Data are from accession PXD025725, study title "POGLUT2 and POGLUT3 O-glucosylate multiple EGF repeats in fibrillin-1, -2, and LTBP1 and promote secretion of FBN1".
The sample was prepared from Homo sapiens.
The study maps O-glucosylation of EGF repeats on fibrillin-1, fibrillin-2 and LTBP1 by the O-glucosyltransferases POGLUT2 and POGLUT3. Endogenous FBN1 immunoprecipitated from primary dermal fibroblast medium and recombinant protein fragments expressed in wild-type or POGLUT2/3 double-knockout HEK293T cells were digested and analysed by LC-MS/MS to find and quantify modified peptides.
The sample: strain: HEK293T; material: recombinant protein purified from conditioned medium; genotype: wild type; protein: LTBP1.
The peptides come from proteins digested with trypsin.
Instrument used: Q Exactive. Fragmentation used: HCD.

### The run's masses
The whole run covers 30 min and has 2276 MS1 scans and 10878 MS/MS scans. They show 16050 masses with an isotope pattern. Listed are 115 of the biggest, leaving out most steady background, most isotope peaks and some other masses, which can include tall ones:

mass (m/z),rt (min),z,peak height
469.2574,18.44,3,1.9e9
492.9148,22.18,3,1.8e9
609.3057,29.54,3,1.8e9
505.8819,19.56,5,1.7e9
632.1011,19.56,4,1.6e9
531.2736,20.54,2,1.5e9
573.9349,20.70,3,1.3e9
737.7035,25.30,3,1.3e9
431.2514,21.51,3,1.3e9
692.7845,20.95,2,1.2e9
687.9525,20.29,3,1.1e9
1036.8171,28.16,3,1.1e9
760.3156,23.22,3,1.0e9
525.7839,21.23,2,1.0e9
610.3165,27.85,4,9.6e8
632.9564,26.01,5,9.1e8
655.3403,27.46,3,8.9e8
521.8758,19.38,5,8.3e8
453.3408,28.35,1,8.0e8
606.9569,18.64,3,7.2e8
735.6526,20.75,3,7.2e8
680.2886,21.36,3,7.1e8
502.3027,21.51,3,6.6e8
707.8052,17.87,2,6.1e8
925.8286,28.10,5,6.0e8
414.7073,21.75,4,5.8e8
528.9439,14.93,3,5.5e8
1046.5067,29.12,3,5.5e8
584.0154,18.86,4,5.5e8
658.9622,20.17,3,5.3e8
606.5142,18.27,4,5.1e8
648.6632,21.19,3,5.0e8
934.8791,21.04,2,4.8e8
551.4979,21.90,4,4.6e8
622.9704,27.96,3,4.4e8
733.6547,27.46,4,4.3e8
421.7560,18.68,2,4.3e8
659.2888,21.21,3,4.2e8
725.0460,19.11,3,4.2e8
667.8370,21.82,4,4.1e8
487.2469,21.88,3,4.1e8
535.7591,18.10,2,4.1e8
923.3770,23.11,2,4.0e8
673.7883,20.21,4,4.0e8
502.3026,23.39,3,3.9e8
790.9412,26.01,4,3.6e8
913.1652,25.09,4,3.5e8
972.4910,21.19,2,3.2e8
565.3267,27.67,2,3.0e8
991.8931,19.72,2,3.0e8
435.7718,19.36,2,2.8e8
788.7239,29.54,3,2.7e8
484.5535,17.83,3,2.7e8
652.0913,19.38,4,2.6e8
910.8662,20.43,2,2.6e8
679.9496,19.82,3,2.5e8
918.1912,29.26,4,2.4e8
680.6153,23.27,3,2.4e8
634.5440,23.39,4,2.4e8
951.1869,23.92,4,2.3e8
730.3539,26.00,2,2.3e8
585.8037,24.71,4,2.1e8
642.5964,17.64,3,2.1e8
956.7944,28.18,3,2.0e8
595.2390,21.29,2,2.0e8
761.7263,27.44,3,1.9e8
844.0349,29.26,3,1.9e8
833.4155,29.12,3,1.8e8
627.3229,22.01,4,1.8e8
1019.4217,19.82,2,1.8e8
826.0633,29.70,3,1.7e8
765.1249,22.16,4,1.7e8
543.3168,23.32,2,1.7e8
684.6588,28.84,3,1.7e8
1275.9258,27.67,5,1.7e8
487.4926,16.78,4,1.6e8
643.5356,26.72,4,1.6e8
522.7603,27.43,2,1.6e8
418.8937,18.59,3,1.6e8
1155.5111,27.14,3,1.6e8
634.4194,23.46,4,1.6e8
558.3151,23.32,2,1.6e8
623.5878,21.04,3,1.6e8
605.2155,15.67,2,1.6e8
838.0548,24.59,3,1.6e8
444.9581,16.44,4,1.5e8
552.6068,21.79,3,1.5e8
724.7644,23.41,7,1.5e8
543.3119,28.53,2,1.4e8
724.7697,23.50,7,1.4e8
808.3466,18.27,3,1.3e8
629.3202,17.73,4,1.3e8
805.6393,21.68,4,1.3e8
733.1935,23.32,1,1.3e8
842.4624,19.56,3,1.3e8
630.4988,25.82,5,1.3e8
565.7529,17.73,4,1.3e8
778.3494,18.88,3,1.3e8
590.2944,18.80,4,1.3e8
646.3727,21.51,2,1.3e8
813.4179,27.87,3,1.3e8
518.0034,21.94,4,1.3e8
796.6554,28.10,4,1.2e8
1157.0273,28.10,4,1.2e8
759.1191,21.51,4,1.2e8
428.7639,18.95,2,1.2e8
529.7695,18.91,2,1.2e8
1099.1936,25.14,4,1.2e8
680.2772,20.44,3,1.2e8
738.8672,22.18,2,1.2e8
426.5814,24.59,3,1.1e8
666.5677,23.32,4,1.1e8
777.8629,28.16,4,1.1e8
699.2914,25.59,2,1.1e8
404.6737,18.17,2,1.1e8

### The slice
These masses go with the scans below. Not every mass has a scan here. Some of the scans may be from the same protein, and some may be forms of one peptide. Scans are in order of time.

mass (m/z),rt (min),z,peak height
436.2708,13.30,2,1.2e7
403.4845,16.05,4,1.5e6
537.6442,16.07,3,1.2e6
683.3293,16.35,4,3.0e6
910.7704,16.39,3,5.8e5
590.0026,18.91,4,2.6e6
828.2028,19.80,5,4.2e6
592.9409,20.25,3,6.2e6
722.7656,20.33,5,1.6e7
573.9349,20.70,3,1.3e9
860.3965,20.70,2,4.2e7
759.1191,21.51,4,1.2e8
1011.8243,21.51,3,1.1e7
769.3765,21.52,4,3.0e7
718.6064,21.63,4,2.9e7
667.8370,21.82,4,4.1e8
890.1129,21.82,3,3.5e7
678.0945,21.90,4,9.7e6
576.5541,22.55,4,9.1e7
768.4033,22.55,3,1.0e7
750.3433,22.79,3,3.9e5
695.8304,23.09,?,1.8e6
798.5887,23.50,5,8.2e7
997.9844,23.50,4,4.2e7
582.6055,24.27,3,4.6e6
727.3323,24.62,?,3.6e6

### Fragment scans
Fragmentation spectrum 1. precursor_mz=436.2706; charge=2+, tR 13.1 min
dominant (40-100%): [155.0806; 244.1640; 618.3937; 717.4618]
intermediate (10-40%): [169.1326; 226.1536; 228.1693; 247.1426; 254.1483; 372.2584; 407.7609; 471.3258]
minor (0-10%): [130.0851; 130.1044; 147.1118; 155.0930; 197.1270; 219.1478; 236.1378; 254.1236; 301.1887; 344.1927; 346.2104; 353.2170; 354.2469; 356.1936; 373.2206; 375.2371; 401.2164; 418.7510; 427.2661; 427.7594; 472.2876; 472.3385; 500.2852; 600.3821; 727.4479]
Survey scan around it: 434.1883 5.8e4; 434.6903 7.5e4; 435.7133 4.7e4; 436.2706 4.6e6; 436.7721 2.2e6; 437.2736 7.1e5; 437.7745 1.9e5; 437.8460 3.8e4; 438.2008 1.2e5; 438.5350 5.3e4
Peptide: GPVFVKPK
Assignment confidence: secure, 99%
Peak annotations: y(1)-NH3 at 130.09, y(1) at 147.11, b(2) at 155.08, int(PV-CO) at 169.13, int(PV) at 197.13, int(VF-CO) at 219.15, a(3) at 226.15, int(VK) at 228.17, b(3)-H2O at 236.14, y(2) at 244.16, int(VF) at 247.14, b(3) at 254.15, y(5)-NH3++ at 301.19, int(PVF) at 344.19, int(VFV) at 346.21, y(3)-H2O at 354.25, y(3) at 372.26, a(4) at 373.22, int(FVK) at 375.24, b(4) at 401.22, y(7)++ at 407.76, precursor-H2O++ at 427.27, precursor-NH3++ at 427.76, y(4) at 471.33, a(5) at 472.29, b(5) at 500.29, y(5) at 618.39, y(6) at 717.46

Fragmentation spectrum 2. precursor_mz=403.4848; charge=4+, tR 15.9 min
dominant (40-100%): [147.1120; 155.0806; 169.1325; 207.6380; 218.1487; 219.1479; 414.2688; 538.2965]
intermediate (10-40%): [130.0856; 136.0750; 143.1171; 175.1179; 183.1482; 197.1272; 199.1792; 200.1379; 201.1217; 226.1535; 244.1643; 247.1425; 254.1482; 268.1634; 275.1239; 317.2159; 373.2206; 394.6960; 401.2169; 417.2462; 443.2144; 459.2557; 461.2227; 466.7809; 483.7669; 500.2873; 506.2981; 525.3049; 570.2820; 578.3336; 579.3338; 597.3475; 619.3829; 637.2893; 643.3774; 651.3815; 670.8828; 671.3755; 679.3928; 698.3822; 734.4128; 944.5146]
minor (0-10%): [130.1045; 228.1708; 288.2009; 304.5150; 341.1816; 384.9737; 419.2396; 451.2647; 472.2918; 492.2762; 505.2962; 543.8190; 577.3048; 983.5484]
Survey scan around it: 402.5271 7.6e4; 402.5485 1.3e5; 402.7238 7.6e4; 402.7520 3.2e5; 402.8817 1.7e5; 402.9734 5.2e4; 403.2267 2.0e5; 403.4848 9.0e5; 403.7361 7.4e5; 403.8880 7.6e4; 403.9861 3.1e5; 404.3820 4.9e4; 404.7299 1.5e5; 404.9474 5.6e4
Compared with scan 1, the neutral mass is about 739.38 Da heavier. Recurring here: that scan's b(2), b(3), b(4), b(5) and y(1). Moved by the same mass: scan 1's y(2) to 983.55 (y(9) here).
Peptide: GPVFVKPKN[+0.9840]TQPVAK
Assignment confidence: probable, 90%
Peak annotations: y(1)-NH3 at 130.09, y(1) at 147.11, b(2) at 155.08, int(PV-CO) at 169.13, int(PV) at 197.13, y(2)-H2O at 200.14, y(2)-NH3 at 201.12, y(4)++ at 207.64, y(2) at 218.15, int(VF-CO) at 219.15, a(3) at 226.15, int(VK) at 228.17, int(VF) at 247.14, b(3) at 254.15, int(PVA) at 268.16, y(3) at 317.22, int(PKN[+0.9840]) at 341.18, a(4) at 373.22, b(4) at 401.22, y(4) at 414.27, a(5) at 472.29, y(9)-NH3++ at 483.77, y(9)++ at 492.28, b(5) at 500.29, y(5)-NH3 at 525.30, int(PKN[+0.9840]TQ) at 570.28, y(11)-NH3++ at 597.35, y(6) at 643.38, y(12)-NH3++ at 670.88, y(12)++ at 679.39, y(9) at 983.55

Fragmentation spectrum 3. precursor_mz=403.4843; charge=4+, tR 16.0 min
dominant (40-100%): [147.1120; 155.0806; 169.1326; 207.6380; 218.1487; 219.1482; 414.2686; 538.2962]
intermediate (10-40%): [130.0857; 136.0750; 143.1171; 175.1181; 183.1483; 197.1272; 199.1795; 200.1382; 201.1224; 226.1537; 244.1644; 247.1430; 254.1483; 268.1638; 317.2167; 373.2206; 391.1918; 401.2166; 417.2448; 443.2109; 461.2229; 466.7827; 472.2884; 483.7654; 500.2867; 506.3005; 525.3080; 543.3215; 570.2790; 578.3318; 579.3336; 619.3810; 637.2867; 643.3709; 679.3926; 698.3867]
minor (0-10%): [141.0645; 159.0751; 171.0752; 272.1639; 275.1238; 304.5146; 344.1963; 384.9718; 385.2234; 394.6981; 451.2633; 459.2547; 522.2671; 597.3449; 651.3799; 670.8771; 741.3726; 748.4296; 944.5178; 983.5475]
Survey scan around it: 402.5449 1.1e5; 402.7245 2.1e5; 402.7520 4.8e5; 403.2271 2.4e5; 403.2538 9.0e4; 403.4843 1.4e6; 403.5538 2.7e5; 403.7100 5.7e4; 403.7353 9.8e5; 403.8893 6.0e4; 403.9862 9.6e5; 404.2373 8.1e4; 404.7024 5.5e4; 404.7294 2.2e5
Same precursor as scan 2 and at about the same time. The peaks in common include that scan's y(1), y(2), y(3), y(4), y(4)++, y(6), y(9) and y(12)++.
Peptide: GPVFVKPKN[+0.9840]TQPVAK
Assignment confidence: probable, 90%
Close rivals: GPVFVKPKNTQ[+0.9840]PVAK, outside chance, 10%
Positional isomers that this scan does not fully resolve.
Peak annotations (first sequence): y(1)-NH3 at 130.09, y(1) at 147.11, b(2) at 155.08, int(PV-CO) at 169.13, int(PV) at 197.13, y(2)-H2O at 200.14, y(2)-NH3 at 201.12, y(4)++ at 207.64, y(2) at 218.15, int(VF-CO) at 219.15, a(3) at 226.15, int(VF) at 247.14, b(3) at 254.15, int(PVA) at 268.16, y(3) at 317.22, int(PVF) at 344.20, a(4) at 373.22, b(4) at 401.22, y(4) at 414.27, a(5) at 472.29, y(9)-NH3++ at 483.77, b(5) at 500.29, y(11)-NH3++ at 597.34, y(6) at 643.37, y(12)-NH3++ at 670.88, y(12)++ at 679.39, y(7)-NH3 at 741.37, y(9) at 983.55

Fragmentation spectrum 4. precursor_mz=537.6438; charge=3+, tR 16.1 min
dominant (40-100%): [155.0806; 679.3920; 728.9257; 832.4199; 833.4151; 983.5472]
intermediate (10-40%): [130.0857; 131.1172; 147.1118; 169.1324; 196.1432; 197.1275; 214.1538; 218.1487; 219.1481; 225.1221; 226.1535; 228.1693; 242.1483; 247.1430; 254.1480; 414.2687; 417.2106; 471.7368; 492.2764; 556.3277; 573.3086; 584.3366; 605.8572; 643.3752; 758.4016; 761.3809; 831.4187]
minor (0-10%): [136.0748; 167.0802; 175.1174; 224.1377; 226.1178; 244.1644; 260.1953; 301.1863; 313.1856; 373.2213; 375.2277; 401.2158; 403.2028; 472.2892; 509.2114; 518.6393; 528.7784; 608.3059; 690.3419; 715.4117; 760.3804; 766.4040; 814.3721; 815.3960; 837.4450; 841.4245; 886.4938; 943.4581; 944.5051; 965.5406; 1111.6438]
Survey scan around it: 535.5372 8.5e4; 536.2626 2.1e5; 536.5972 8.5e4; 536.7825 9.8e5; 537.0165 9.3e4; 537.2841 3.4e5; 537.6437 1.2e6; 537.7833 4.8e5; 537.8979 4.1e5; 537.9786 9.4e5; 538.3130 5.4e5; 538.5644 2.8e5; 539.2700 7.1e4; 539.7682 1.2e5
Same neutral mass as scan 2, in a different charge state and at about the same time. The peaks in common include scan 2's b(4), y(1), y(2), y(4), y(6), y(9), y(9)++ and y(12)++.
Peptide: GPVFVKPKN[+0.9840]TQPVAK
Assignment confidence: secure, 99%
Peak annotations: y(1)-NH3 at 130.09, y(1) at 147.11, b(2) at 155.08, int(PV-CO) at 169.13, int(PV) at 197.13, y(2) at 218.15, int(VF-CO) at 219.15, int(QP) at 226.12, a(3) at 226.15, int(VK) at 228.17, int(VF) at 247.14, b(3) at 254.15, y(6)-H2O++ at 313.19, a(4) at 373.22, b(4) at 401.22, y(4) at 414.27, int(FVKP) at 472.29, y(9)++ at 492.28, y(14)+++ at 518.64, y(10)++ at 556.33, y(11)++ at 605.86, y(6) at 643.38, y(12)++ at 679.39, y(13)++ at 728.93, y(7) at 758.40, y(8) at 886.49, y(9)-H2O at 965.54, y(9) at 983.55, y(10) at 1111.64

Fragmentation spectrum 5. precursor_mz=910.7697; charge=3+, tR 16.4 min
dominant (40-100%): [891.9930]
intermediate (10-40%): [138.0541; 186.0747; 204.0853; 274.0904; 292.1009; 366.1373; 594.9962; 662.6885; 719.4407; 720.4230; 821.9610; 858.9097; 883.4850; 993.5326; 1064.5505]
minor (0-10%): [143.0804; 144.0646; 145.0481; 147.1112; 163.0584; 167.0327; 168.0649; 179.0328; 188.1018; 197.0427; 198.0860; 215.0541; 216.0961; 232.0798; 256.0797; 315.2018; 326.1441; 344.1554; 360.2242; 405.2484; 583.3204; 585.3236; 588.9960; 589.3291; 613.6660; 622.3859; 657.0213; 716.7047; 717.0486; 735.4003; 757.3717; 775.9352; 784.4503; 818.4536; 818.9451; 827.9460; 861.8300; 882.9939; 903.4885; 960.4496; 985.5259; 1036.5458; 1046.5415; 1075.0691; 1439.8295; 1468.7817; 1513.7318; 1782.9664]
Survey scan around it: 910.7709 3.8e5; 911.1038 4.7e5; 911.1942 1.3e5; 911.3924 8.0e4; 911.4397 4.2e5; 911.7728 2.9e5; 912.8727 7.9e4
Peptide: unidentified

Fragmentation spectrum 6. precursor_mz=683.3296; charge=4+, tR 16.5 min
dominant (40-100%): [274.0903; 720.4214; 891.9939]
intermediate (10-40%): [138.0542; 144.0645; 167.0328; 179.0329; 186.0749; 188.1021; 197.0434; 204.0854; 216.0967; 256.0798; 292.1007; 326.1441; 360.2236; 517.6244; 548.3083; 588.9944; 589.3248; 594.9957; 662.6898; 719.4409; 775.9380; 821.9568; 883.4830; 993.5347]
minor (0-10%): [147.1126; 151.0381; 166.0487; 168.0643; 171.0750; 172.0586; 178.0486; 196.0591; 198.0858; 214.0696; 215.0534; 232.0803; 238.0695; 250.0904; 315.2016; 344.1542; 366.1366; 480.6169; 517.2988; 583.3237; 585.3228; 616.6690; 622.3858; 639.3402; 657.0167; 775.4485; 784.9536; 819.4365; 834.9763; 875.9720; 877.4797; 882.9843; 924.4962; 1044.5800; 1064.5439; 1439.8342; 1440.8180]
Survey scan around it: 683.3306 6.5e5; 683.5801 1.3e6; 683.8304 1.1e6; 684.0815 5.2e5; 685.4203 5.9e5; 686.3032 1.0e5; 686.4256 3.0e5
Peptide: NTQPVAKSTHPPPLPAK plus O-linked sugar of composition HexNAc1Hex1NeuAc2 (+947.323 Da), site not determined
Assignment confidence: probable, 90%
Peak annotations: oxonium HexNAc fragment at 138.05, oxonium HexNAc fragment at 144.06, y(1) at 147.11, oxonium HexNAc-2H2O at 168.06, oxonium HexNAc-H2O at 186.07, a(2) at 188.10, b(2)-H2O at 198.09, oxonium HexNAc at 204.09, b(2) at 216.10, oxonium NeuAc-H2O at 274.09, oxonium NeuAc at 292.10, y(3) at 315.20, b(3)-H2O at 326.14, b(3) at 344.15, y(7)++ at 360.22, oxonium HexHexNAc at 366.14, y(14)+++ at 480.62, Y0+++ at 595.00, y(6) at 622.39, Y1+++ at 662.69, y(7) at 719.44, y(14)++ at 720.42, y(15)-H2O++ at 775.45, y(15)-NH3++ at 775.94, y(16)++ at 834.98, Y0++ at 891.99, Y1++ at 993.53, y(10) at 1044.58, b(10) at 1064.54, y(14) at 1439.83

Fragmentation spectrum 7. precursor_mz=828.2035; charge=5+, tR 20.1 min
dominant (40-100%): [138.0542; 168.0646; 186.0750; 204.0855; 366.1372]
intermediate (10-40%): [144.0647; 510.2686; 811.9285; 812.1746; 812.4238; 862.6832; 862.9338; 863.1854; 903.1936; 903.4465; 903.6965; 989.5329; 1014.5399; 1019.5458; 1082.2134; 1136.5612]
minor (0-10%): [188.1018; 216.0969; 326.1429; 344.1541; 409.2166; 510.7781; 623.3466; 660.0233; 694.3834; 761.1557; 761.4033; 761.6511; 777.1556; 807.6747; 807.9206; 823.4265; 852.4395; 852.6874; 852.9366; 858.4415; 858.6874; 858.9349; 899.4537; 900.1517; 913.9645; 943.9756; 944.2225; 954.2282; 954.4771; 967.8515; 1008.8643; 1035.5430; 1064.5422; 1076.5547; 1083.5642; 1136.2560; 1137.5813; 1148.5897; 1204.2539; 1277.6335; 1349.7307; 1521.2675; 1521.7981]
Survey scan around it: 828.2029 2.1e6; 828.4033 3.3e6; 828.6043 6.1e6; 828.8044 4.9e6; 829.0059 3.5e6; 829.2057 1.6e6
Peptide: NTQPVAKSTHPPPLPAKEEPVEALTFSR with O-linked sugar of composition HexNAc3Hex3 (+1095.397 Da); the site is not settled
Assignment confidence: probable, 90%
Peak annotations: oxonium HexNAc fragment at 138.05, oxonium HexNAc fragment at 144.06, oxonium HexNAc-2H2O at 168.06, oxonium HexNAc-H2O at 186.08, a(2) at 188.10, oxonium HexNAc at 204.09, b(2) at 216.10, b(3)-H2O at 326.14, b(3) at 344.15, oxonium HexHexNAc at 366.14, y(3) at 409.22, y(4) at 510.27, y(5) at 623.35, y(18)+++ at 660.02, y(6) at 694.38, Y0++++ at 761.16, Y0++++ isotope at 761.40, Y0++++ 2nd isotope at 761.65, Y1++++ at 811.93, Y1++++ isotope at 812.17, Y1++++ 2nd isotope at 812.42, y(7) at 823.43, y(25)+++ at 900.15, y(18)++ at 989.53, Y0+++ at 1014.54, y(9) at 1019.55, b(10) at 1064.54, y(10) at 1148.59, y(11) at 1277.63, y(25)++ at 1349.73

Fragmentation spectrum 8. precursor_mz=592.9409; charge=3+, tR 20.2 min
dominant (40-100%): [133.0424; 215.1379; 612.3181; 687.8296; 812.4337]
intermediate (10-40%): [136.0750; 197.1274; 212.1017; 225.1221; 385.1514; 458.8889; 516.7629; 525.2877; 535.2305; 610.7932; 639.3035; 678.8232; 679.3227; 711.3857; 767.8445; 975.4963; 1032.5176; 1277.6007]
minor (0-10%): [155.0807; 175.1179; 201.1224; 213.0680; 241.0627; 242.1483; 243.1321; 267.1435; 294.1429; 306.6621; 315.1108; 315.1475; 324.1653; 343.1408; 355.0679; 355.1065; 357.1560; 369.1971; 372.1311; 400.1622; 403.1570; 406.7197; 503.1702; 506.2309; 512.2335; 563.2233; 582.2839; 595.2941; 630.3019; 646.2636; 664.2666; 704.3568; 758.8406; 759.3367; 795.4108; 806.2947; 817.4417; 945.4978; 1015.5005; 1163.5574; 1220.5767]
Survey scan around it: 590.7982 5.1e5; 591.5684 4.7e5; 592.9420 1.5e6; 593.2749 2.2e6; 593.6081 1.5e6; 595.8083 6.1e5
Peptide: EIC[+57.0215]PGGMGYTVSGVH[+57.0215]R
Assignment confidence: probable, 90%
Peak annotations: imm C(cam) at 133.04, imm Y at 136.08, int(PG) at 155.08, y(1) at 175.12, int(TV) at 201.12, int(PGG) at 212.10, a(2) at 215.14, b(2)-H2O at 225.12, b(2) at 243.13, y(5)++ at 306.66, int(C[+57.0215]PG) at 315.11, int(PGGM) at 343.14, y(2) at 369.20, int(C[+57.0215]PGG) at 372.13, b(3)-H2O at 385.15, int(PGGMG) at 400.16, y(7)++ at 406.72, y(13)+++ at 458.89, y(14)+++ at 512.23, y(9)++ at 516.76, y(4) at 525.29, int(PGGMGY) at 563.22, y(10)++ at 582.28, y(5)-NH3 at 595.29, y(11)++ at 610.79, y(5) at 612.32, y(12)-H2O++ at 630.30, y(12)++ at 639.30, y(13)-H2O++ at 678.82, y(13)-NH3++ at 679.32, y(13)++ at 687.83, y(6) at 711.39, y(14)-H2O++ at 758.84, y(14)-NH3++ at 759.34, y(14)++ at 767.84, y(7)-NH3 at 795.41, y(7) at 812.43, y(8) at 975.50, y(9) at 1032.52, y(10) at 1163.56, y(11) at 1220.58, y(12) at 1277.60

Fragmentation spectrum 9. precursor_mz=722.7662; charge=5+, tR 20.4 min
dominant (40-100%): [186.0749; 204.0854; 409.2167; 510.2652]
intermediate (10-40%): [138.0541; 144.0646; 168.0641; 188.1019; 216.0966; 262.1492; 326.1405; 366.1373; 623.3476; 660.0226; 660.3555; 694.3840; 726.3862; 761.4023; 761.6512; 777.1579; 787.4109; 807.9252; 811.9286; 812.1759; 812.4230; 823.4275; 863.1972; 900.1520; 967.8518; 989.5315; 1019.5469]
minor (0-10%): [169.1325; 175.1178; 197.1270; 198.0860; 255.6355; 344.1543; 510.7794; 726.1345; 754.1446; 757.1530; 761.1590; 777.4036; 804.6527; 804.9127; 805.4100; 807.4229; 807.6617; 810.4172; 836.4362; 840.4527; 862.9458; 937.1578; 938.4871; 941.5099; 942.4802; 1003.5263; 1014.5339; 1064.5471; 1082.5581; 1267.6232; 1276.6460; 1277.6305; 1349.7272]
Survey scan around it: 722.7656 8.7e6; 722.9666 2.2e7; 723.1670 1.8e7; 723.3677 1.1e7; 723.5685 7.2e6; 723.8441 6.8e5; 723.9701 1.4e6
Peptide: NTQPVAKSTHPPPLPAKEEPVEALTFSR plus O-linked sugar of composition HexNAc2Hex1 (+568.212 Da), site not determined
Assignment confidence: probable, 90%
Peak annotations: oxonium HexNAc fragment at 138.05, oxonium HexNAc fragment at 144.06, oxonium HexNAc-2H2O at 168.06, int(PV-CO) at 169.13, y(1) at 175.12, oxonium HexNAc-H2O at 186.07, a(2) at 188.10, int(PV) at 197.13, b(2)-H2O at 198.09, oxonium HexNAc at 204.09, b(2) at 216.10, y(4)++ at 255.64, y(2) at 262.15, b(3)-H2O at 326.14, b(3) at 344.15, oxonium HexHexNAc at 366.14, y(3) at 409.22, y(4) at 510.27, y(5) at 623.35, y(18)+++ at 660.02, y(18)+++ isotope at 660.36, y(6) at 694.38, b(14)-NH3++ at 726.39, Y0++++ at 761.16, y(14)++ at 787.41, y(7)-H2O at 805.41, Y1++++ at 811.93, Y1++++ isotope at 812.18, Y1++++ 2nd isotope at 812.42, y(7) at 823.43, y(25)+++ at 900.15, y(18)++ at 989.53, Y0+++ at 1014.53, y(9) at 1019.55, b(10) at 1064.55, y(11) at 1277.63, y(25)++ at 1349.73

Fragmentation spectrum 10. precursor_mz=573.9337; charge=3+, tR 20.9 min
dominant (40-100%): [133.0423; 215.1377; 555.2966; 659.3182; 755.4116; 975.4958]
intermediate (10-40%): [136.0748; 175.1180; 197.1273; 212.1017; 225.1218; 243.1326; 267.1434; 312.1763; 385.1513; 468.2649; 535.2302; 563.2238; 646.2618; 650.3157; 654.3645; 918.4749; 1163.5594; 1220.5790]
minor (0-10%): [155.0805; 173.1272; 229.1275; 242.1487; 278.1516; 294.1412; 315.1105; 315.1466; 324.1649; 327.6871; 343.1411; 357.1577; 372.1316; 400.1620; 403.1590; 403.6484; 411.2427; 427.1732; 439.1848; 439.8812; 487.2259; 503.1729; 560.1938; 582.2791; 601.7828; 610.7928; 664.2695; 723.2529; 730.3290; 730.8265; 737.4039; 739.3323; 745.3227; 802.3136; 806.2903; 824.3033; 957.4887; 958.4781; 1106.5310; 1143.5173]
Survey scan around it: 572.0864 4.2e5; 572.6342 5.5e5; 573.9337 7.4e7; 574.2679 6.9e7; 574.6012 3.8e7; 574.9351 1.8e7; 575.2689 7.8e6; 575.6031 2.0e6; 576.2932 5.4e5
Relative to scan 8, the neutral mass is about 57.02 Da lighter. The peaks in common include that scan's b(2) and y(1). Shifted by that mass, divided by the ion's charge: that scan's y(2) to 312.18, y(4) to 468.26, y(5) to 555.30, y(5)++ to 278.15, y(6) to 654.36.
Peptide: EIC[+57.0215]PGGMGYTVSGVHR
Assignment confidence: secure, 99%
Peak annotations: imm C(cam) at 133.04, imm Y at 136.07, int(PG) at 155.08, y(1) at 175.12, int(PGG) at 212.10, a(2) at 215.14, b(2)-H2O at 225.12, b(2) at 243.13, y(5)++ at 278.15, y(2) at 312.18, int(C[+57.0215]PG) at 315.11, y(6)++ at 327.69, int(PGGM) at 343.14, int(C[+57.0215]PGG) at 372.13, b(3)-H2O at 385.15, int(PGGMG) at 400.16, b(3) at 403.16, y(3) at 411.24, y(13)+++ at 439.88, y(4) at 468.26, y(5) at 555.30, int(PGGMGY) at 563.22, y(11)++ at 582.28, y(12)-H2O++ at 601.78, y(12)++ at 610.79, y(13)-H2O++ at 650.32, y(6) at 654.36, y(13)++ at 659.32, y(14)-H2O++ at 730.33, y(14)-NH3++ at 730.83, y(7)-H2O at 737.40, y(14)++ at 739.33, y(7) at 755.41, b(8) at 802.31, y(8) at 918.47, y(9)-H2O at 957.49, y(9) at 975.50, y(10) at 1106.53, y(11) at 1163.56, y(12) at 1220.58

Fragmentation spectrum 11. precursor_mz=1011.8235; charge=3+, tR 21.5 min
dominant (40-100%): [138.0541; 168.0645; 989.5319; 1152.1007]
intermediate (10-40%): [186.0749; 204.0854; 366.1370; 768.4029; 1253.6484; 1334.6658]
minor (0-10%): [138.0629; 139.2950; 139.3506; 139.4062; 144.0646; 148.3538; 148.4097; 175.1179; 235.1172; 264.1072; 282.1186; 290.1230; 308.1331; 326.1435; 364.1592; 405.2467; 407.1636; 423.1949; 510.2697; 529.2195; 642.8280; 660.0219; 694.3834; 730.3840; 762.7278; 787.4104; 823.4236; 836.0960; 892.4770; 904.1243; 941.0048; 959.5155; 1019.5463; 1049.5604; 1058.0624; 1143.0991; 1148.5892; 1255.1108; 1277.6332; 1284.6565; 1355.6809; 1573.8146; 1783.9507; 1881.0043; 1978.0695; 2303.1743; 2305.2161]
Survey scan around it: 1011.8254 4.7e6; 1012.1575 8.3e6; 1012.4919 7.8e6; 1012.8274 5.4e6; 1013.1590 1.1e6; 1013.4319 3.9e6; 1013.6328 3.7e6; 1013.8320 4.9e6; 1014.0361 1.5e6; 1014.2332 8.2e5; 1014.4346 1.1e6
Peptide: STHPPPLPAKEEPVEALTFSR and O-linked sugar of composition HexNAc2Hex2 (+730.264 Da), position not fixed by the fragments
Assignment confidence: probable, 90%
Peak annotations: oxonium HexNAc fragment at 138.05, oxonium HexNAc fragment at 144.06, oxonium HexNAc-2H2O at 168.06, y(1) at 175.12, oxonium HexNAc-H2O at 186.07, oxonium HexNAc at 204.09, int(HP) at 235.12, b(3)-H2O at 308.13, b(3) at 326.14, oxonium HexHexNAc at 366.14, int(PPPL) at 405.25, b(4) at 423.19, y(4) at 510.27, b(12)++ at 642.83, y(18)+++ at 660.02, y(6) at 694.38, b(7) at 730.38, Y0+++ at 768.40, y(14)++ at 787.41, y(7) at 823.42, Y1+++ at 836.10, y(16)++ at 892.48, y(17)++ at 941.00, y(18)++ at 989.53, y(9) at 1019.55, y(19)++ at 1058.06, y(10) at 1148.59, Y0++ at 1152.10, Y1++ at 1253.65, y(11) at 1277.63, b(12) at 1284.66, y(14) at 1573.81, y(16) at 1783.95, y(17) at 1881.00, y(18) at 1978.07, Y0 at 2303.17

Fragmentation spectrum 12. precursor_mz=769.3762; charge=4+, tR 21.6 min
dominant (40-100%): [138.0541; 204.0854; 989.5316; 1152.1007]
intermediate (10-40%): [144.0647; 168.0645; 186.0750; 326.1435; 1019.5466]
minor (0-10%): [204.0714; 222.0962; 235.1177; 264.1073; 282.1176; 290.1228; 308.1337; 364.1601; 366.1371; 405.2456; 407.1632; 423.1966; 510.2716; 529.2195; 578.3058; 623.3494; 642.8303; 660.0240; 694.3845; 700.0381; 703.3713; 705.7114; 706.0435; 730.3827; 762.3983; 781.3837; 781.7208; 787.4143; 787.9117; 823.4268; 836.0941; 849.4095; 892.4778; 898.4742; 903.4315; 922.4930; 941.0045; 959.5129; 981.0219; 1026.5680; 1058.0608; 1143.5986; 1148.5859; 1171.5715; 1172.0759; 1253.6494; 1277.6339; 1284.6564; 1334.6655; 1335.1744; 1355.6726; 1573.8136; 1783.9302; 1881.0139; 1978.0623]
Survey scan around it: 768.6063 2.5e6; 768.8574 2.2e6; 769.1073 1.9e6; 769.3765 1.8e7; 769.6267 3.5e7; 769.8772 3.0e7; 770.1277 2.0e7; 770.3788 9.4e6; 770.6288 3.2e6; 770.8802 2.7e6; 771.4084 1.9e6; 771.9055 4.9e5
Peptide: STHPPPLPAKEEPVEALTFSR and O-linked sugar of composition HexNAc3Hex1 (+771.291 Da), position not fixed by the fragments
Assignment confidence: probable, 90%
Peak annotations: oxonium HexNAc fragment at 138.05, oxonium HexNAc fragment at 144.06, oxonium HexNAc-2H2O at 168.06, oxonium HexNAc-H2O at 186.08, oxonium HexNAc at 204.09, int(HP) at 235.12, b(3)-H2O at 308.13, b(3) at 326.14, oxonium HexHexNAc at 366.14, int(PPPL) at 405.25, b(4) at 423.20, y(4) at 510.27, b(11)++ at 578.31, y(5) at 623.35, b(12)++ at 642.83, y(18)+++ at 660.02, y(6) at 694.38, y(12)++ at 703.37, y(19)+++ at 705.71, y(19)+++ isotope at 706.04, b(7) at 730.38, y(14)++ at 787.41, y(14)++ isotope at 787.91, y(7) at 823.43, Y1+++ at 836.09, y(16)++ at 892.48, b(9) at 898.47, y(8) at 922.49, y(17)++ at 941.00, y(18)-NH3++ at 981.02, y(18)++ at 989.53, y(9) at 1019.55, b(10) at 1026.57, y(19)++ at 1058.06, y(10) at 1148.59, Y0++ at 1152.10, Y1++ at 1253.65, y(11) at 1277.63, b(12) at 1284.66, y(14) at 1573.81, y(16) at 1783.93, y(17) at 1881.01, y(18) at 1978.06

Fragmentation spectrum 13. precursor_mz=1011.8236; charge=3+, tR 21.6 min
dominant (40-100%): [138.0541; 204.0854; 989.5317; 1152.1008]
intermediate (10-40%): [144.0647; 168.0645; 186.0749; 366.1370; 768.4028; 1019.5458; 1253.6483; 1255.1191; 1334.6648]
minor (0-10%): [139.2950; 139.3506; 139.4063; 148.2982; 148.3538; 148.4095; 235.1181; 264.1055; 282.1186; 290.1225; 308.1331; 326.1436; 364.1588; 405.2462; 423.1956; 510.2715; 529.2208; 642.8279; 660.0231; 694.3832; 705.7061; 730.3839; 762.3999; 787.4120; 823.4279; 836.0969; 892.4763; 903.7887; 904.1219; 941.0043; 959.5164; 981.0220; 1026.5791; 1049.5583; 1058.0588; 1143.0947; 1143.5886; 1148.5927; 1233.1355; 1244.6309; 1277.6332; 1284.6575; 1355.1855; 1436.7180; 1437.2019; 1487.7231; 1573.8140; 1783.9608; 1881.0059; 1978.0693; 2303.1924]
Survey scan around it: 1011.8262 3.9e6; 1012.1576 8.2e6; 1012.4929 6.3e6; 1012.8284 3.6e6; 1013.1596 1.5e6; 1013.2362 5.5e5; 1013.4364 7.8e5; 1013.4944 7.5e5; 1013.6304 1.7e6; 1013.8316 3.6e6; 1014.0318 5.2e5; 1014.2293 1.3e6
Peptide: STHPPPLPAKEEPVEALTFSR plus O-linked sugar of composition HexNAc2Hex2 (+730.264 Da), site not determined
Assignment confidence: probable, 90%
Peak annotations: oxonium HexNAc fragment at 138.05, oxonium HexNAc fragment at 144.06, oxonium HexNAc-2H2O at 168.06, oxonium HexNAc-H2O at 186.07, oxonium HexNAc at 204.09, int(HP) at 235.12, b(3)-H2O at 308.13, b(3) at 326.14, oxonium HexHexNAc at 366.14, int(PPPL) at 405.25, b(4) at 423.20, y(4) at 510.27, b(12)++ at 642.83, y(18)+++ at 660.02, y(6) at 694.38, y(19)+++ at 705.71, b(7) at 730.38, Y0+++ at 768.40, y(14)++ at 787.41, y(7) at 823.43, Y1+++ at 836.10, y(16)++ at 892.48, y(17)++ at 941.00, y(18)-NH3++ at 981.02, y(18)++ at 989.53, y(9) at 1019.55, b(10) at 1026.58, y(19)-NH3++ at 1049.56, y(19)++ at 1058.06, y(10) at 1148.59, Y0++ at 1152.10, Y1++ at 1253.65, y(11) at 1277.63, b(12) at 1284.66, y(14) at 1573.81, y(16) at 1783.96, y(17) at 1881.01, y(18) at 1978.07, Y0 at 2303.19

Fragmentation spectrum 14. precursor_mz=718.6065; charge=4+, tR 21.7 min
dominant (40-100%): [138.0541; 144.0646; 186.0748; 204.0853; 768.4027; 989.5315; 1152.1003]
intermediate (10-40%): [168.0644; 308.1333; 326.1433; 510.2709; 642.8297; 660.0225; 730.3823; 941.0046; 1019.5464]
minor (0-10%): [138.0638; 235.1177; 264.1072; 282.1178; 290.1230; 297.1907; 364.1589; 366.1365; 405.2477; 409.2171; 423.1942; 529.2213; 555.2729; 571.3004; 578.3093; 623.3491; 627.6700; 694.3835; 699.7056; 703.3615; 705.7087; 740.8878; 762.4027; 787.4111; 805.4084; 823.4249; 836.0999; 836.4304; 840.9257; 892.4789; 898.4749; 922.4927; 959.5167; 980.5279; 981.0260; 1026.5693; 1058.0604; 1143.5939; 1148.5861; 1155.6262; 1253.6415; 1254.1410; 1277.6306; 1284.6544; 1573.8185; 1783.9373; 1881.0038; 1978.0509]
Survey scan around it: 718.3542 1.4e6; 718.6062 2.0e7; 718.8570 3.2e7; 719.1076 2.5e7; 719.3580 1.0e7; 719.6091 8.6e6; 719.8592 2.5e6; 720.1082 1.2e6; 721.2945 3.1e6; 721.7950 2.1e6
Peptide: STHPPPLPAKEEPVEALTFSR and O-linked sugar of composition HexNAc2Hex1 (+568.212 Da), position not fixed by the fragments
Assignment confidence: probable, 90%
Peak annotations: oxonium HexNAc fragment at 138.05, oxonium HexNAc fragment at 144.06, oxonium HexNAc-2H2O at 168.06, oxonium HexNAc-H2O at 186.07, oxonium HexNAc at 204.09, int(HP) at 235.12, int(PAK) at 297.19, b(3)-H2O at 308.13, b(3) at 326.14, oxonium HexHexNAc at 366.14, int(PPPL) at 405.25, y(3) at 409.22, b(4) at 423.19, y(4) at 510.27, int(PAKEE) at 555.27, b(11)++ at 578.31, y(5) at 623.35, y(17)+++ at 627.67, b(12)++ at 642.83, y(18)+++ at 660.02, y(6) at 694.38, y(12)++ at 703.36, y(19)+++ at 705.71, b(7) at 730.38, b(14)++ at 740.89, Y0+++ at 768.40, y(14)++ at 787.41, b(15)++ at 805.41, y(7) at 823.42, Y1+++ at 836.10, Y1+++ isotope at 836.43, b(16)++ at 840.93, y(16)++ at 892.48, b(9) at 898.47, y(8) at 922.49, y(17)++ at 941.00, y(18)-H2O++ at 980.53, y(18)-NH3++ at 981.03, y(18)++ at 989.53, y(9) at 1019.55, b(10) at 1026.57, y(19)++ at 1058.06, y(10) at 1148.59, Y0++ at 1152.10, Y1++ at 1253.64, Y1++ isotope at 1254.14, y(11) at 1277.63, b(12) at 1284.65, y(14) at 1573.82, y(16) at 1783.94, y(17) at 1881.00, y(18) at 1978.05

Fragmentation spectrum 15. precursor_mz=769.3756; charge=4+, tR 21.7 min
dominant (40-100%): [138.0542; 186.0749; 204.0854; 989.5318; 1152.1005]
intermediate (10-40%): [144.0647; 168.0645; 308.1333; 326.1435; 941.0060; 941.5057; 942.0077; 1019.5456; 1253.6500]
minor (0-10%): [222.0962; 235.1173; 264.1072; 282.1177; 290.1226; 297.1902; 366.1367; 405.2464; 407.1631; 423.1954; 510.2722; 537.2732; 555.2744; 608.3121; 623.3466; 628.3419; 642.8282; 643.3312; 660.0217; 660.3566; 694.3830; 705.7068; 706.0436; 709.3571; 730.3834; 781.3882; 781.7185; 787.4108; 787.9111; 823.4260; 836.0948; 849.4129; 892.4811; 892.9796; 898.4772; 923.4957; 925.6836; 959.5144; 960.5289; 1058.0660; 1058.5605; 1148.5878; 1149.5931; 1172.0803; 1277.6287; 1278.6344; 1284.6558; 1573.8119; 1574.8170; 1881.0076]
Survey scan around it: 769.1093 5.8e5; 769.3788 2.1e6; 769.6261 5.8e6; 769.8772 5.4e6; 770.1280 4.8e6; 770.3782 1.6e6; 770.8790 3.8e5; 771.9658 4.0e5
Peptide: STHPPPLPAKEEPVEALTFSR and O-linked sugar of composition HexNAc3Hex1 (+771.291 Da), position not fixed by the fragments
Assignment confidence: probable, 90%
Peak annotations: oxonium HexNAc fragment at 138.05, oxonium HexNAc fragment at 144.06, oxonium HexNAc-2H2O at 168.06, oxonium HexNAc-H2O at 186.07, oxonium HexNAc at 204.09, int(HP) at 235.12, int(PAK) at 297.19, b(3)-H2O at 308.13, b(3) at 326.14, oxonium HexHexNAc at 366.14, int(PPPL) at 405.25, b(4) at 423.20, b(15)+++ at 537.27, int(PAKEE) at 555.27, y(5) at 623.35, b(12)++ at 642.83, b(12)++ isotope at 643.33, y(18)+++ at 660.02, y(18)+++ isotope at 660.36, y(6) at 694.38, y(19)+++ at 705.71, y(19)+++ isotope at 706.04, b(7) at 730.38, y(14)++ at 787.41, y(14)++ isotope at 787.91, y(7) at 823.43, Y1+++ at 836.09, y(16)++ at 892.48, y(16)++ isotope at 892.98, b(9) at 898.48, y(17)++ at 941.01, y(17)++ isotope at 941.51, y(17)++ 2nd isotope at 942.01, y(18)++ at 989.53, y(9) at 1019.55, y(19)++ at 1058.07, y(19)++ isotope at 1058.56, y(10) at 1148.59, y(10) isotope at 1149.59, Y0++ at 1152.10, y(11) at 1277.63, y(11) isotope at 1278.63, b(12) at 1284.66, y(14) at 1573.81, y(14) isotope at 1574.82, y(17) at 1881.01

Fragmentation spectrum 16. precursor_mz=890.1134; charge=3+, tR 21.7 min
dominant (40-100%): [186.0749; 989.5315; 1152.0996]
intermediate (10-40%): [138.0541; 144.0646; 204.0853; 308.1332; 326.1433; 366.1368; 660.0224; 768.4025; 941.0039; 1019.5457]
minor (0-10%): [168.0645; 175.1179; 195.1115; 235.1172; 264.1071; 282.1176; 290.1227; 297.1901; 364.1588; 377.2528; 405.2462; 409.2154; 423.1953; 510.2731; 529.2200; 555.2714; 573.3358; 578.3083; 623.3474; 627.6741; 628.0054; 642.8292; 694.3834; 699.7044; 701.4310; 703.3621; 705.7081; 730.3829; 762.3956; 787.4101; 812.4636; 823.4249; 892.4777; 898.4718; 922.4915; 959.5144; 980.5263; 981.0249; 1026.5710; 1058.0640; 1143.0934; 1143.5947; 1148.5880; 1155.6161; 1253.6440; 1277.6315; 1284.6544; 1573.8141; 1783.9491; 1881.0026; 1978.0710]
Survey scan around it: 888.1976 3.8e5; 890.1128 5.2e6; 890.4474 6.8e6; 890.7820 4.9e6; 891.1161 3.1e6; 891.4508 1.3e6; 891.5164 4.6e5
Peptide: STHPPPLPAKEEPVEALTFSR and O-linked sugar of composition HexNAc1Hex1 (+365.132 Da), position not fixed by the fragments
Assignment confidence: probable, 90%
Peak annotations: oxonium HexNAc fragment at 138.05, oxonium HexNAc fragment at 144.06, oxonium HexNAc-2H2O at 168.06, y(1) at 175.12, oxonium HexNAc-H2O at 186.07, int(PP) at 195.11, oxonium HexNAc at 204.09, int(HP) at 235.12, int(PAK) at 297.19, b(3)-H2O at 308.13, b(3) at 326.14, oxonium HexHexNAc at 366.14, int(PPPL) at 405.25, y(3) at 409.22, b(4) at 423.20, int(PAKEE) at 555.27, int(PPPLPA) at 573.34, b(11)++ at 578.31, y(5) at 623.35, b(12)++ at 642.83, y(18)+++ at 660.02, y(6) at 694.38, y(12)++ at 703.36, y(19)+++ at 705.71, b(7) at 730.38, Y0+++ at 768.40, y(14)++ at 787.41, y(7) at 823.42, y(16)++ at 892.48, b(9) at 898.47, y(8) at 922.49, y(17)++ at 941.00, y(18)-H2O++ at 980.53, y(18)-NH3++ at 981.02, y(18)++ at 989.53, y(9) at 1019.55, b(10) at 1026.57, y(19)++ at 1058.06, y(10) at 1148.59, Y0++ at 1152.10, b(11) at 1155.62, Y1++ at 1253.64, y(11) at 1277.63, b(12) at 1284.65, y(14) at 1573.81, y(16) at 1783.95, y(17) at 1881.00

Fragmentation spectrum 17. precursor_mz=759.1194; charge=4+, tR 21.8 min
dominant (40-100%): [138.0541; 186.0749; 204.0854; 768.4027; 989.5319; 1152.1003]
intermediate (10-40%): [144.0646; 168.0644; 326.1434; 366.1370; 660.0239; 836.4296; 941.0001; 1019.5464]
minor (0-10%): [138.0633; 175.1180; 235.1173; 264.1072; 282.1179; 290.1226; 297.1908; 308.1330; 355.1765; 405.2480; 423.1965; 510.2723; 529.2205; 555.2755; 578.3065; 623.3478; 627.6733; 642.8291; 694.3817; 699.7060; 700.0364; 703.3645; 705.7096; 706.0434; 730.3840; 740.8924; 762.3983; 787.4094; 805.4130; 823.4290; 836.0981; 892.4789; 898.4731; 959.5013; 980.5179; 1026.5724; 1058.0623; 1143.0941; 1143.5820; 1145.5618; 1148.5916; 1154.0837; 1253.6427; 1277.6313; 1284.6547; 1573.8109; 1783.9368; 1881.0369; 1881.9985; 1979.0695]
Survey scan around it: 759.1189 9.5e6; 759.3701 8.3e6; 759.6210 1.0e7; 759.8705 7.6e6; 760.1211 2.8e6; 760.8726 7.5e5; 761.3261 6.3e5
Peptide: STHPPPLPAKEEPVEALTFSR with O-linked sugar of composition HexNAc2Hex2 (+730.264 Da) (unlocalised)
Assignment confidence: probable, 90%
Peak annotations: oxonium HexNAc fragment at 138.05, oxonium HexNAc fragment at 144.06, oxonium HexNAc-2H2O at 168.06, y(1) at 175.12, oxonium HexNAc-H2O at 186.07, oxonium HexNAc at 204.09, int(HP) at 235.12, int(PAK) at 297.19, b(3)-H2O at 308.13, b(3) at 326.14, oxonium HexHexNAc at 366.14, int(PPPL) at 405.25, b(4) at 423.20, int(PAKEE) at 555.28, b(11)++ at 578.31, y(5) at 623.35, y(17)+++ at 627.67, b(12)++ at 642.83, y(18)+++ at 660.02, y(6) at 694.38, y(12)++ at 703.36, y(19)+++ at 705.71, y(19)+++ isotope at 706.04, b(7) at 730.38, b(14)++ at 740.89, Y0+++ at 768.40, y(14)++ at 787.41, b(15)++ at 805.41, y(7) at 823.43, Y1+++ at 836.10, Y1+++ isotope at 836.43, y(16)++ at 892.48, b(9) at 898.47, y(17)++ at 941.00, y(18)-H2O++ at 980.52, y(18)++ at 989.53, y(9) at 1019.55, b(10) at 1026.57, y(19)++ at 1058.06, y(10) at 1148.59, Y0++ at 1152.10, Y1++ at 1253.64, y(11) at 1277.63, b(12) at 1284.65, y(14) at 1573.81, y(16) at 1783.94

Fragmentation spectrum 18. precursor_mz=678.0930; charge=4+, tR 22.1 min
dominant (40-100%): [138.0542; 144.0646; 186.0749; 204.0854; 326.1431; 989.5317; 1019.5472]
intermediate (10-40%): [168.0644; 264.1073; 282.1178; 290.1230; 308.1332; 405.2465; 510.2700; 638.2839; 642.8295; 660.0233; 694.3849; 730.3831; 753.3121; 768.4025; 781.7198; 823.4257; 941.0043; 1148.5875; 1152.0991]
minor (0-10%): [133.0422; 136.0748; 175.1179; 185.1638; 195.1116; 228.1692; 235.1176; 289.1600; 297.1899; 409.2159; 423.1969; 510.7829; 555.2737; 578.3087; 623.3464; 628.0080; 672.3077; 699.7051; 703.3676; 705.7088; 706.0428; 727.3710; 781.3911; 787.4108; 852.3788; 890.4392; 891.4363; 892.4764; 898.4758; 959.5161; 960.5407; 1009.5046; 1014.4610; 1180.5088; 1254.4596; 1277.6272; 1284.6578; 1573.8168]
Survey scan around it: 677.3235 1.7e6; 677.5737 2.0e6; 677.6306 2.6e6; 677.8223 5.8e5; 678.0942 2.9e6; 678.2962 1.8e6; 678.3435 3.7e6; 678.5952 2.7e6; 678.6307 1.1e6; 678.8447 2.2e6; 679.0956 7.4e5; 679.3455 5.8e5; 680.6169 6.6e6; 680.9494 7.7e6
Peptide: STHPPPLPAKEEPVEALTFSR with O-linked sugar of composition HexNAc2 (+406.159 Da); the site is not settled
Assignment confidence: probable, 90%
Peak annotations: oxonium HexNAc fragment at 138.05, oxonium HexNAc fragment at 144.06, oxonium HexNAc-2H2O at 168.06, y(1) at 175.12, oxonium HexNAc-H2O at 186.07, int(PP) at 195.11, oxonium HexNAc at 204.09, int(HP) at 235.12, int(PAK) at 297.19, b(3)-H2O at 308.13, b(3) at 326.14, int(PPPL) at 405.25, y(3) at 409.22, b(4) at 423.20, y(4) at 510.27, int(PAKEE) at 555.27, b(11)++ at 578.31, y(5) at 623.35, b(12)++ at 642.83, y(18)+++ at 660.02, y(6) at 694.38, y(12)++ at 703.37, y(19)+++ at 705.71, y(19)+++ isotope at 706.04, b(7) at 730.38, Y0+++ at 768.40, y(14)++ at 787.41, y(7) at 823.43, y(16)++ at 892.48, b(9) at 898.48, y(17)++ at 941.00, y(18)++ at 989.53, y(9) at 1019.55, y(10) at 1148.59, Y0++ at 1152.10, y(11) at 1277.63, b(12) at 1284.66, y(14) at 1573.82

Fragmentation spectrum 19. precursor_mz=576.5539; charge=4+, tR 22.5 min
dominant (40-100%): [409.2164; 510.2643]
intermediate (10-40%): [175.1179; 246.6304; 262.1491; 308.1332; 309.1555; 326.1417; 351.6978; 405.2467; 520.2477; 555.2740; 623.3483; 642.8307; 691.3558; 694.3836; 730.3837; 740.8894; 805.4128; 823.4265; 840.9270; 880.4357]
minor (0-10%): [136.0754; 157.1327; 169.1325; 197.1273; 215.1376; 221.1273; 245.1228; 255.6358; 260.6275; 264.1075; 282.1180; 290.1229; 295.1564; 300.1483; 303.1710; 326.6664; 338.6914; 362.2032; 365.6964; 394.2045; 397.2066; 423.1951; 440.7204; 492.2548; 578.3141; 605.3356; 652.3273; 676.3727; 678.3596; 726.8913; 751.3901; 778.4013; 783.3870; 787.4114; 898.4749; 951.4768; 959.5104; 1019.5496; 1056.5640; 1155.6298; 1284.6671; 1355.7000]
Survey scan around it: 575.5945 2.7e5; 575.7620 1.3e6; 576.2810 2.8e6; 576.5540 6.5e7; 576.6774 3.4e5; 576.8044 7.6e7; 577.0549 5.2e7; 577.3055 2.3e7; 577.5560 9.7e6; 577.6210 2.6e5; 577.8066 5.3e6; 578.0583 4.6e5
Peptide: STHPPPLPAKEEPVEALTFSR
Assignment confidence: secure, 99%
Peak annotations: int(PV-CO) at 169.13, y(1) at 175.12, int(PV) at 197.13, int(LT) at 215.14, y(2)-NH3 at 245.12, y(4)-H2O++ at 246.63, y(4)++ at 255.64, b(5)++ at 260.63, y(2) at 262.15, b(6)-H2O++ at 300.15, y(5)-H2O++ at 303.17, b(3)-H2O at 308.13, b(6)++ at 309.16, b(3) at 326.14, y(6)-H2O++ at 338.69, int(LTF) at 362.20, b(7)++ at 365.70, int(PVEA) at 397.21, int(PPPL) at 405.25, y(3) at 409.22, b(4) at 423.20, y(4)-H2O at 492.25, y(4) at 510.26, b(5) at 520.25, int(PAKEE) at 555.27, b(11)++ at 578.31, y(5)-H2O at 605.34, y(5) at 623.35, b(12)++ at 642.83, int(PAKEEP) at 652.33, y(6)-H2O at 676.37, b(13)++ at 691.36, y(6) at 694.38, b(7) at 730.38, b(14)++ at 740.89, y(14)-H2O++ at 778.40, y(14)++ at 787.41, b(15)++ at 805.41, y(7) at 823.43, b(16)++ at 840.93, b(9) at 898.47, y(9) at 1019.55

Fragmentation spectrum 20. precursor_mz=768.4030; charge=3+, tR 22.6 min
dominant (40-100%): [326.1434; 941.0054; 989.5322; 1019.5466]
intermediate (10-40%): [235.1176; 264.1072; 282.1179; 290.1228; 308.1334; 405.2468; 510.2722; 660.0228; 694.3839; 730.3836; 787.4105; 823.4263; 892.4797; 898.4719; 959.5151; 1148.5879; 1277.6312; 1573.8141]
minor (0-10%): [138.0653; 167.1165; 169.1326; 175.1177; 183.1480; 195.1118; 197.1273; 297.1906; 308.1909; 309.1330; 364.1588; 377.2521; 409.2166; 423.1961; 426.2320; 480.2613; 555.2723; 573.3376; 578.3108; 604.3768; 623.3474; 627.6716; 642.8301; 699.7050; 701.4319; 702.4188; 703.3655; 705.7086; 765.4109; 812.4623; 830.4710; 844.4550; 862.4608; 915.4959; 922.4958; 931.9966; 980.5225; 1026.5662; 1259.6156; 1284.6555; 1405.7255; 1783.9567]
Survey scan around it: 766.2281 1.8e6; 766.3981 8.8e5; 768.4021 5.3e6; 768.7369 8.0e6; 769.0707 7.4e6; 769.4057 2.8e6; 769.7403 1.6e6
The same neutral mass as scan 19, at another charge and at about the same time. The peaks in common include that scan's b(12)++, y(1), y(3), y(5), y(6), y(7), y(9) and y(14)++.
Peptide: STHPPPLPAKEEPVEALTFSR
Assignment confidence: secure, 99%
Peak annotations: int(PP-CO) at 167.12, int(PV-CO) at 169.13, y(1) at 175.12, int(PP) at 195.11, int(PV) at 197.13, int(HP) at 235.12, int(PAK) at 297.19, b(3)-H2O at 308.13, b(3) at 326.14, int(PPPL) at 405.25, y(3) at 409.22, b(4) at 423.20, int(PAKE) at 426.23, int(PAKEE) at 555.27, int(PPPLPA) at 573.34, b(11)++ at 578.31, int(PPLPAK) at 604.38, y(5) at 623.35, b(12)++ at 642.83, y(18)+++ at 660.02, y(6) at 694.38, y(12)++ at 703.37, y(19)+++ at 705.71, b(7) at 730.38, y(14)++ at 787.41, y(7) at 823.43, y(16)++ at 892.48, b(9) at 898.47, y(8) at 922.50, y(17)-H2O++ at 932.00, y(17)++ at 941.01, y(18)-H2O++ at 980.52, y(18)++ at 989.53, y(9) at 1019.55, b(10) at 1026.57, y(10) at 1148.59, y(11)-H2O at 1259.62, y(11) at 1277.63, b(12) at 1284.66, y(12) at 1405.73, y(14) at 1573.81, y(16) at 1783.96

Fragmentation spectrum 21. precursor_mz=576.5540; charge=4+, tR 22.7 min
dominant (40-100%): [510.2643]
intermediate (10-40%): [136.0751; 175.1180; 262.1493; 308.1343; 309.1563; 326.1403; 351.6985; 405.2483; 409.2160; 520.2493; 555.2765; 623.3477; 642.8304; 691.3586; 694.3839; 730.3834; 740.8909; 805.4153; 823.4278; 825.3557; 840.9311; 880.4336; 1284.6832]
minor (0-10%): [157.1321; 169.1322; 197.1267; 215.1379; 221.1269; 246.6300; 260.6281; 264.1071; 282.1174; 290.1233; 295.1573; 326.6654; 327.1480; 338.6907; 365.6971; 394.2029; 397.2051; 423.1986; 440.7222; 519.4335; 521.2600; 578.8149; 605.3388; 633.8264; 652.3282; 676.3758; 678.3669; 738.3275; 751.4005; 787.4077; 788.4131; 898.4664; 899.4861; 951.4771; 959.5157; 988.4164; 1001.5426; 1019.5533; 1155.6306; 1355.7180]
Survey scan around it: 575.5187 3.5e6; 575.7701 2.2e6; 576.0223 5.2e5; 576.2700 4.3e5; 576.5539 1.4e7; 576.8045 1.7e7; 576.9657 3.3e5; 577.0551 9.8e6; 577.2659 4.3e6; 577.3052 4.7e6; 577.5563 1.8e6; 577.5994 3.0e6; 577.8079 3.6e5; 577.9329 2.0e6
Same neutral mass as scan 20, at another charge and at about the same time. Recurring here: scan 20's b(12)++, y(1), y(3), y(5), y(6), y(7), y(9) and y(14)++.
Peptide: STHPPPLPAKEEPVEALTFSR
Assignment confidence: secure, 99%
Peak annotations: int(PV-CO) at 169.13, y(1) at 175.12, int(PV) at 197.13, int(LT) at 215.14, y(4)-H2O++ at 246.63, b(5)++ at 260.63, y(2) at 262.15, b(3)-H2O at 308.13, b(6)++ at 309.16, b(3) at 326.14, y(6)-H2O++ at 338.69, b(7)++ at 365.70, int(PVEA) at 397.21, int(PPPL) at 405.25, y(3) at 409.22, b(4) at 423.20, y(4) at 510.26, b(5) at 520.25, int(PAKEE) at 555.28, y(5)-H2O at 605.34, y(5) at 623.35, b(12)-H2O++ at 633.83, b(12)++ at 642.83, int(PAKEEP) at 652.33, y(6)-H2O at 676.38, b(13)++ at 691.36, y(6) at 694.38, b(7) at 730.38, b(14)++ at 740.89, y(14)++ at 787.41, b(15)++ at 805.42, y(7) at 823.43, b(16)++ at 840.93, b(9) at 898.47, y(9)-H2O at 1001.54, y(9) at 1019.55, b(11) at 1155.63

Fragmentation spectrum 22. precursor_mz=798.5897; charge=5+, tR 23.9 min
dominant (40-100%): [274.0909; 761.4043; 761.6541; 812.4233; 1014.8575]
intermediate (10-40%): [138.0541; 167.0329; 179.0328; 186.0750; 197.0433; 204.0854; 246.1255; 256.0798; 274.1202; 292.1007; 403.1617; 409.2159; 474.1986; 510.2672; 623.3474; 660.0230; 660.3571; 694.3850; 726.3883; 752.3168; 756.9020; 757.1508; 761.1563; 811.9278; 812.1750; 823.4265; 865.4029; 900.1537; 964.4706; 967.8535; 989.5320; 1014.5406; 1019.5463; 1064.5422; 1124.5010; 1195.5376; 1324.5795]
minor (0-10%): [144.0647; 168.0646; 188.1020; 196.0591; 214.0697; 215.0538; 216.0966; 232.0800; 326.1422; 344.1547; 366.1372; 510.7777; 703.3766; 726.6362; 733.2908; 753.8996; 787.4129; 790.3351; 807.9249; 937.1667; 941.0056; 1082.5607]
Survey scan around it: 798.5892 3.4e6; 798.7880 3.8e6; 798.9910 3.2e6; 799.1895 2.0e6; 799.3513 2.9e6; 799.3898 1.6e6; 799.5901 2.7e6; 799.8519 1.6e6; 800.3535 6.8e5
Peptide: NTQPVAKSTHPPPLPAKEEPVEALTFSR plus O-linked sugar of composition HexNAc1Hex1NeuAc2 (+947.323 Da), site not determined
Assignment confidence: probable, 90%
Peak annotations: oxonium HexNAc fragment at 138.05, oxonium HexNAc fragment at 144.06, oxonium HexNAc-2H2O at 168.06, oxonium HexNAc-H2O at 186.08, a(2) at 188.10, oxonium HexNAc at 204.09, b(2) at 216.10, oxonium NeuAc-H2O at 274.09, oxonium NeuAc at 292.10, b(3)-H2O at 326.14, b(3) at 344.15, oxonium HexHexNAc at 366.14, y(3) at 409.22, y(4) at 510.27, y(5) at 623.35, y(18)+++ at 660.02, y(18)+++ isotope at 660.36, y(6) at 694.39, b(14)-NH3++ at 726.39, Y0++++ at 761.16, Y0++++ isotope at 761.40, Y0++++ 2nd isotope at 761.65, y(14)++ at 787.41, Y1++++ at 811.93, Y1++++ isotope at 812.18, Y1++++ 2nd isotope at 812.42, y(7) at 823.43, y(25)+++ at 900.15, y(17)++ at 941.01, y(18)++ at 989.53, Y0+++ at 1014.54, y(9) at 1019.55, b(10) at 1064.54

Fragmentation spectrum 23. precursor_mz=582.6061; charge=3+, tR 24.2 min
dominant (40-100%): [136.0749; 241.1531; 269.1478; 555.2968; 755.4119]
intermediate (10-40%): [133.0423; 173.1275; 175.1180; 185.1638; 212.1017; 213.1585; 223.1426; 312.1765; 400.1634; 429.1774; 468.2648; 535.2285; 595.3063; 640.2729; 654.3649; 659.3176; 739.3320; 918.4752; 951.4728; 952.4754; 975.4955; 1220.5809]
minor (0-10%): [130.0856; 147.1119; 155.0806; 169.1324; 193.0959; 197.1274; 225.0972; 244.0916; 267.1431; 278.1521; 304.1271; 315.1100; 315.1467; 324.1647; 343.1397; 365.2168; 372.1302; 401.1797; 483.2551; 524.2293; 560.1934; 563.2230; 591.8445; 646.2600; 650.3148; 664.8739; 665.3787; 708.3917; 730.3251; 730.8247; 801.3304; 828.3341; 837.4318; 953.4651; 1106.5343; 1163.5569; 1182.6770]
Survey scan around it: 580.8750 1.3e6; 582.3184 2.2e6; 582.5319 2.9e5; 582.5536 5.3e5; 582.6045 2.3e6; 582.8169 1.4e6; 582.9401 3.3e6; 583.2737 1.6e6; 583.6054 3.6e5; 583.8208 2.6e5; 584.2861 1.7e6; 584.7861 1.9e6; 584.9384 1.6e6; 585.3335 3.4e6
Relative to scan 10, the neutral mass is about 26.02 Da heavier. Recurring here: scan 10's y(7), y(8), y(9), y(10), y(11), y(12), y(13)++ and y(14)++. Moved by the same mass: scan 10's b(2) to 269.15, b(3) to 429.18, b(8) to 828.33.
Peptide: [+26.0157]-EIC[+57.0215]PGGMGYTVSGVHR
Assignment confidence: probable, 90%
Peak annotations: imm C(cam) at 133.04, imm Y at 136.07, int(PG) at 155.08, y(1) at 175.12, int(PGG) at 212.10, a(2) at 241.15, b(2) at 269.15, y(5)++ at 278.15, y(2) at 312.18, int(C[+57.0215]PG) at 315.11, int(PGGM) at 343.14, int(C[+57.0215]PGG) at 372.13, int(PGGMG) at 400.16, a(3) at 401.18, b(3) at 429.18, y(4) at 468.26, y(5) at 555.30, int(PGGMGY) at 563.22, b(6) at 640.27, y(13)-H2O++ at 650.31, y(6) at 654.36, y(13)++ at 659.32, y(14)-H2O++ at 730.33, y(14)-NH3++ at 730.82, y(14)++ at 739.33, y(7) at 755.41, b(8) at 828.33, y(8) at 918.48, y(9) at 975.50, y(10) at 1106.53, y(11) at 1163.56, y(12) at 1220.58

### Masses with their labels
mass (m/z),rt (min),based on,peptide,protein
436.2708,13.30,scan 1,GPVFVKPK,LTBP1
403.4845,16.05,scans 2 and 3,GPVFVKPKN[+0.9840]TQPVAK,LTBP1
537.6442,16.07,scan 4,GPVFVKPKN[+0.9840]TQPVAK,LTBP1
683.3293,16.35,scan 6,"NTQPVAKSTHPPPLPAK plus O-linked sugar of composition HexNAc1Hex1NeuAc2 (+947.323 Da), site not determined",LTBP1
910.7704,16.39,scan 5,no label,-
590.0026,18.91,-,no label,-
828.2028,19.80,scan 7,"NTQPVAKSTHPPPLPAKEEPVEALTFSR and O-linked sugar of composition HexNAc3Hex3 (+1095.397 Da), position not fixed by the fragments",LTBP1
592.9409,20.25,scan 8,EIC[+57.0215]PGGMGYTVSGVH[+57.0215]R,LTBP1
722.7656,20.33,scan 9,NTQPVAKSTHPPPLPAKEEPVEALTFSR + O-linked sugar of composition HexNAc2Hex1 (+568.212 Da) (site open),LTBP1
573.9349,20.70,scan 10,EIC[+57.0215]PGGMGYTVSGVHR,LTBP1
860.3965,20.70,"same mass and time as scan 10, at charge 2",EIC[+57.0215]PGGMGYTVSGVHR,LTBP1
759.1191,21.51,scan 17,"STHPPPLPAKEEPVEALTFSR and O-linked sugar of composition HexNAc2Hex2 (+730.264 Da), position not fixed by the fragments",LTBP1
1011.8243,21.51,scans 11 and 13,STHPPPLPAKEEPVEALTFSR with O-linked sugar of composition HexNAc2Hex2 (+730.264 Da); the site is not settled,LTBP1
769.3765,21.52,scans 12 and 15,STHPPPLPAKEEPVEALTFSR + O-linked sugar of composition HexNAc3Hex1 (+771.291 Da) (site open),LTBP1
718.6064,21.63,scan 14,"STHPPPLPAKEEPVEALTFSR, carrying O-linked sugar of composition HexNAc2Hex1 (+568.212 Da) at an undetermined site",LTBP1
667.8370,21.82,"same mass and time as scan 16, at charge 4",STHPPPLPAKEEPVEALTFSR with O-linked sugar of composition HexNAc1Hex1 (+365.132 Da); the site is not settled,LTBP1
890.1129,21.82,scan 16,STHPPPLPAKEEPVEALTFSR + O-linked sugar of composition HexNAc1Hex1 (+365.132 Da) (site open),LTBP1
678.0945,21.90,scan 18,"STHPPPLPAKEEPVEALTFSR and O-linked sugar of composition HexNAc2 (+406.159 Da), position not fixed by the fragments",LTBP1
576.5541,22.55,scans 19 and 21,STHPPPLPAKEEPVEALTFSR,LTBP1
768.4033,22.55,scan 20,STHPPPLPAKEEPVEALTFSR,LTBP1
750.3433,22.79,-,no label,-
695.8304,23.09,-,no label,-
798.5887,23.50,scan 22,"NTQPVAKSTHPPPLPAKEEPVEALTFSR, carrying O-linked sugar of composition HexNAc1Hex1NeuAc2 (+947.323 Da) at an undetermined site",LTBP1
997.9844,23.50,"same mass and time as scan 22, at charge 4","NTQPVAKSTHPPPLPAKEEPVEALTFSR, carrying O-linked sugar of composition HexNAc1Hex1NeuAc2 (+947.323 Da) at an undetermined site",LTBP1
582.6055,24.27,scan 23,[+26.0157]-EIC[+57.0215]PGGMGYTVSGVHR,LTBP1
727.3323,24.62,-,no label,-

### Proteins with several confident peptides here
- Scans 1, 2, 3, 4, 6, 7, 8, 9, 10, 11, 12, 13, 14, 15, 16, 17, 18, 19, 20, 21, 22 and 23: 6 peptides of Latent-transforming growth factor beta-binding protein 1 (LTBP1, Q14766). These scans cover residues 727-742 and 753-788 of its 1721 residues.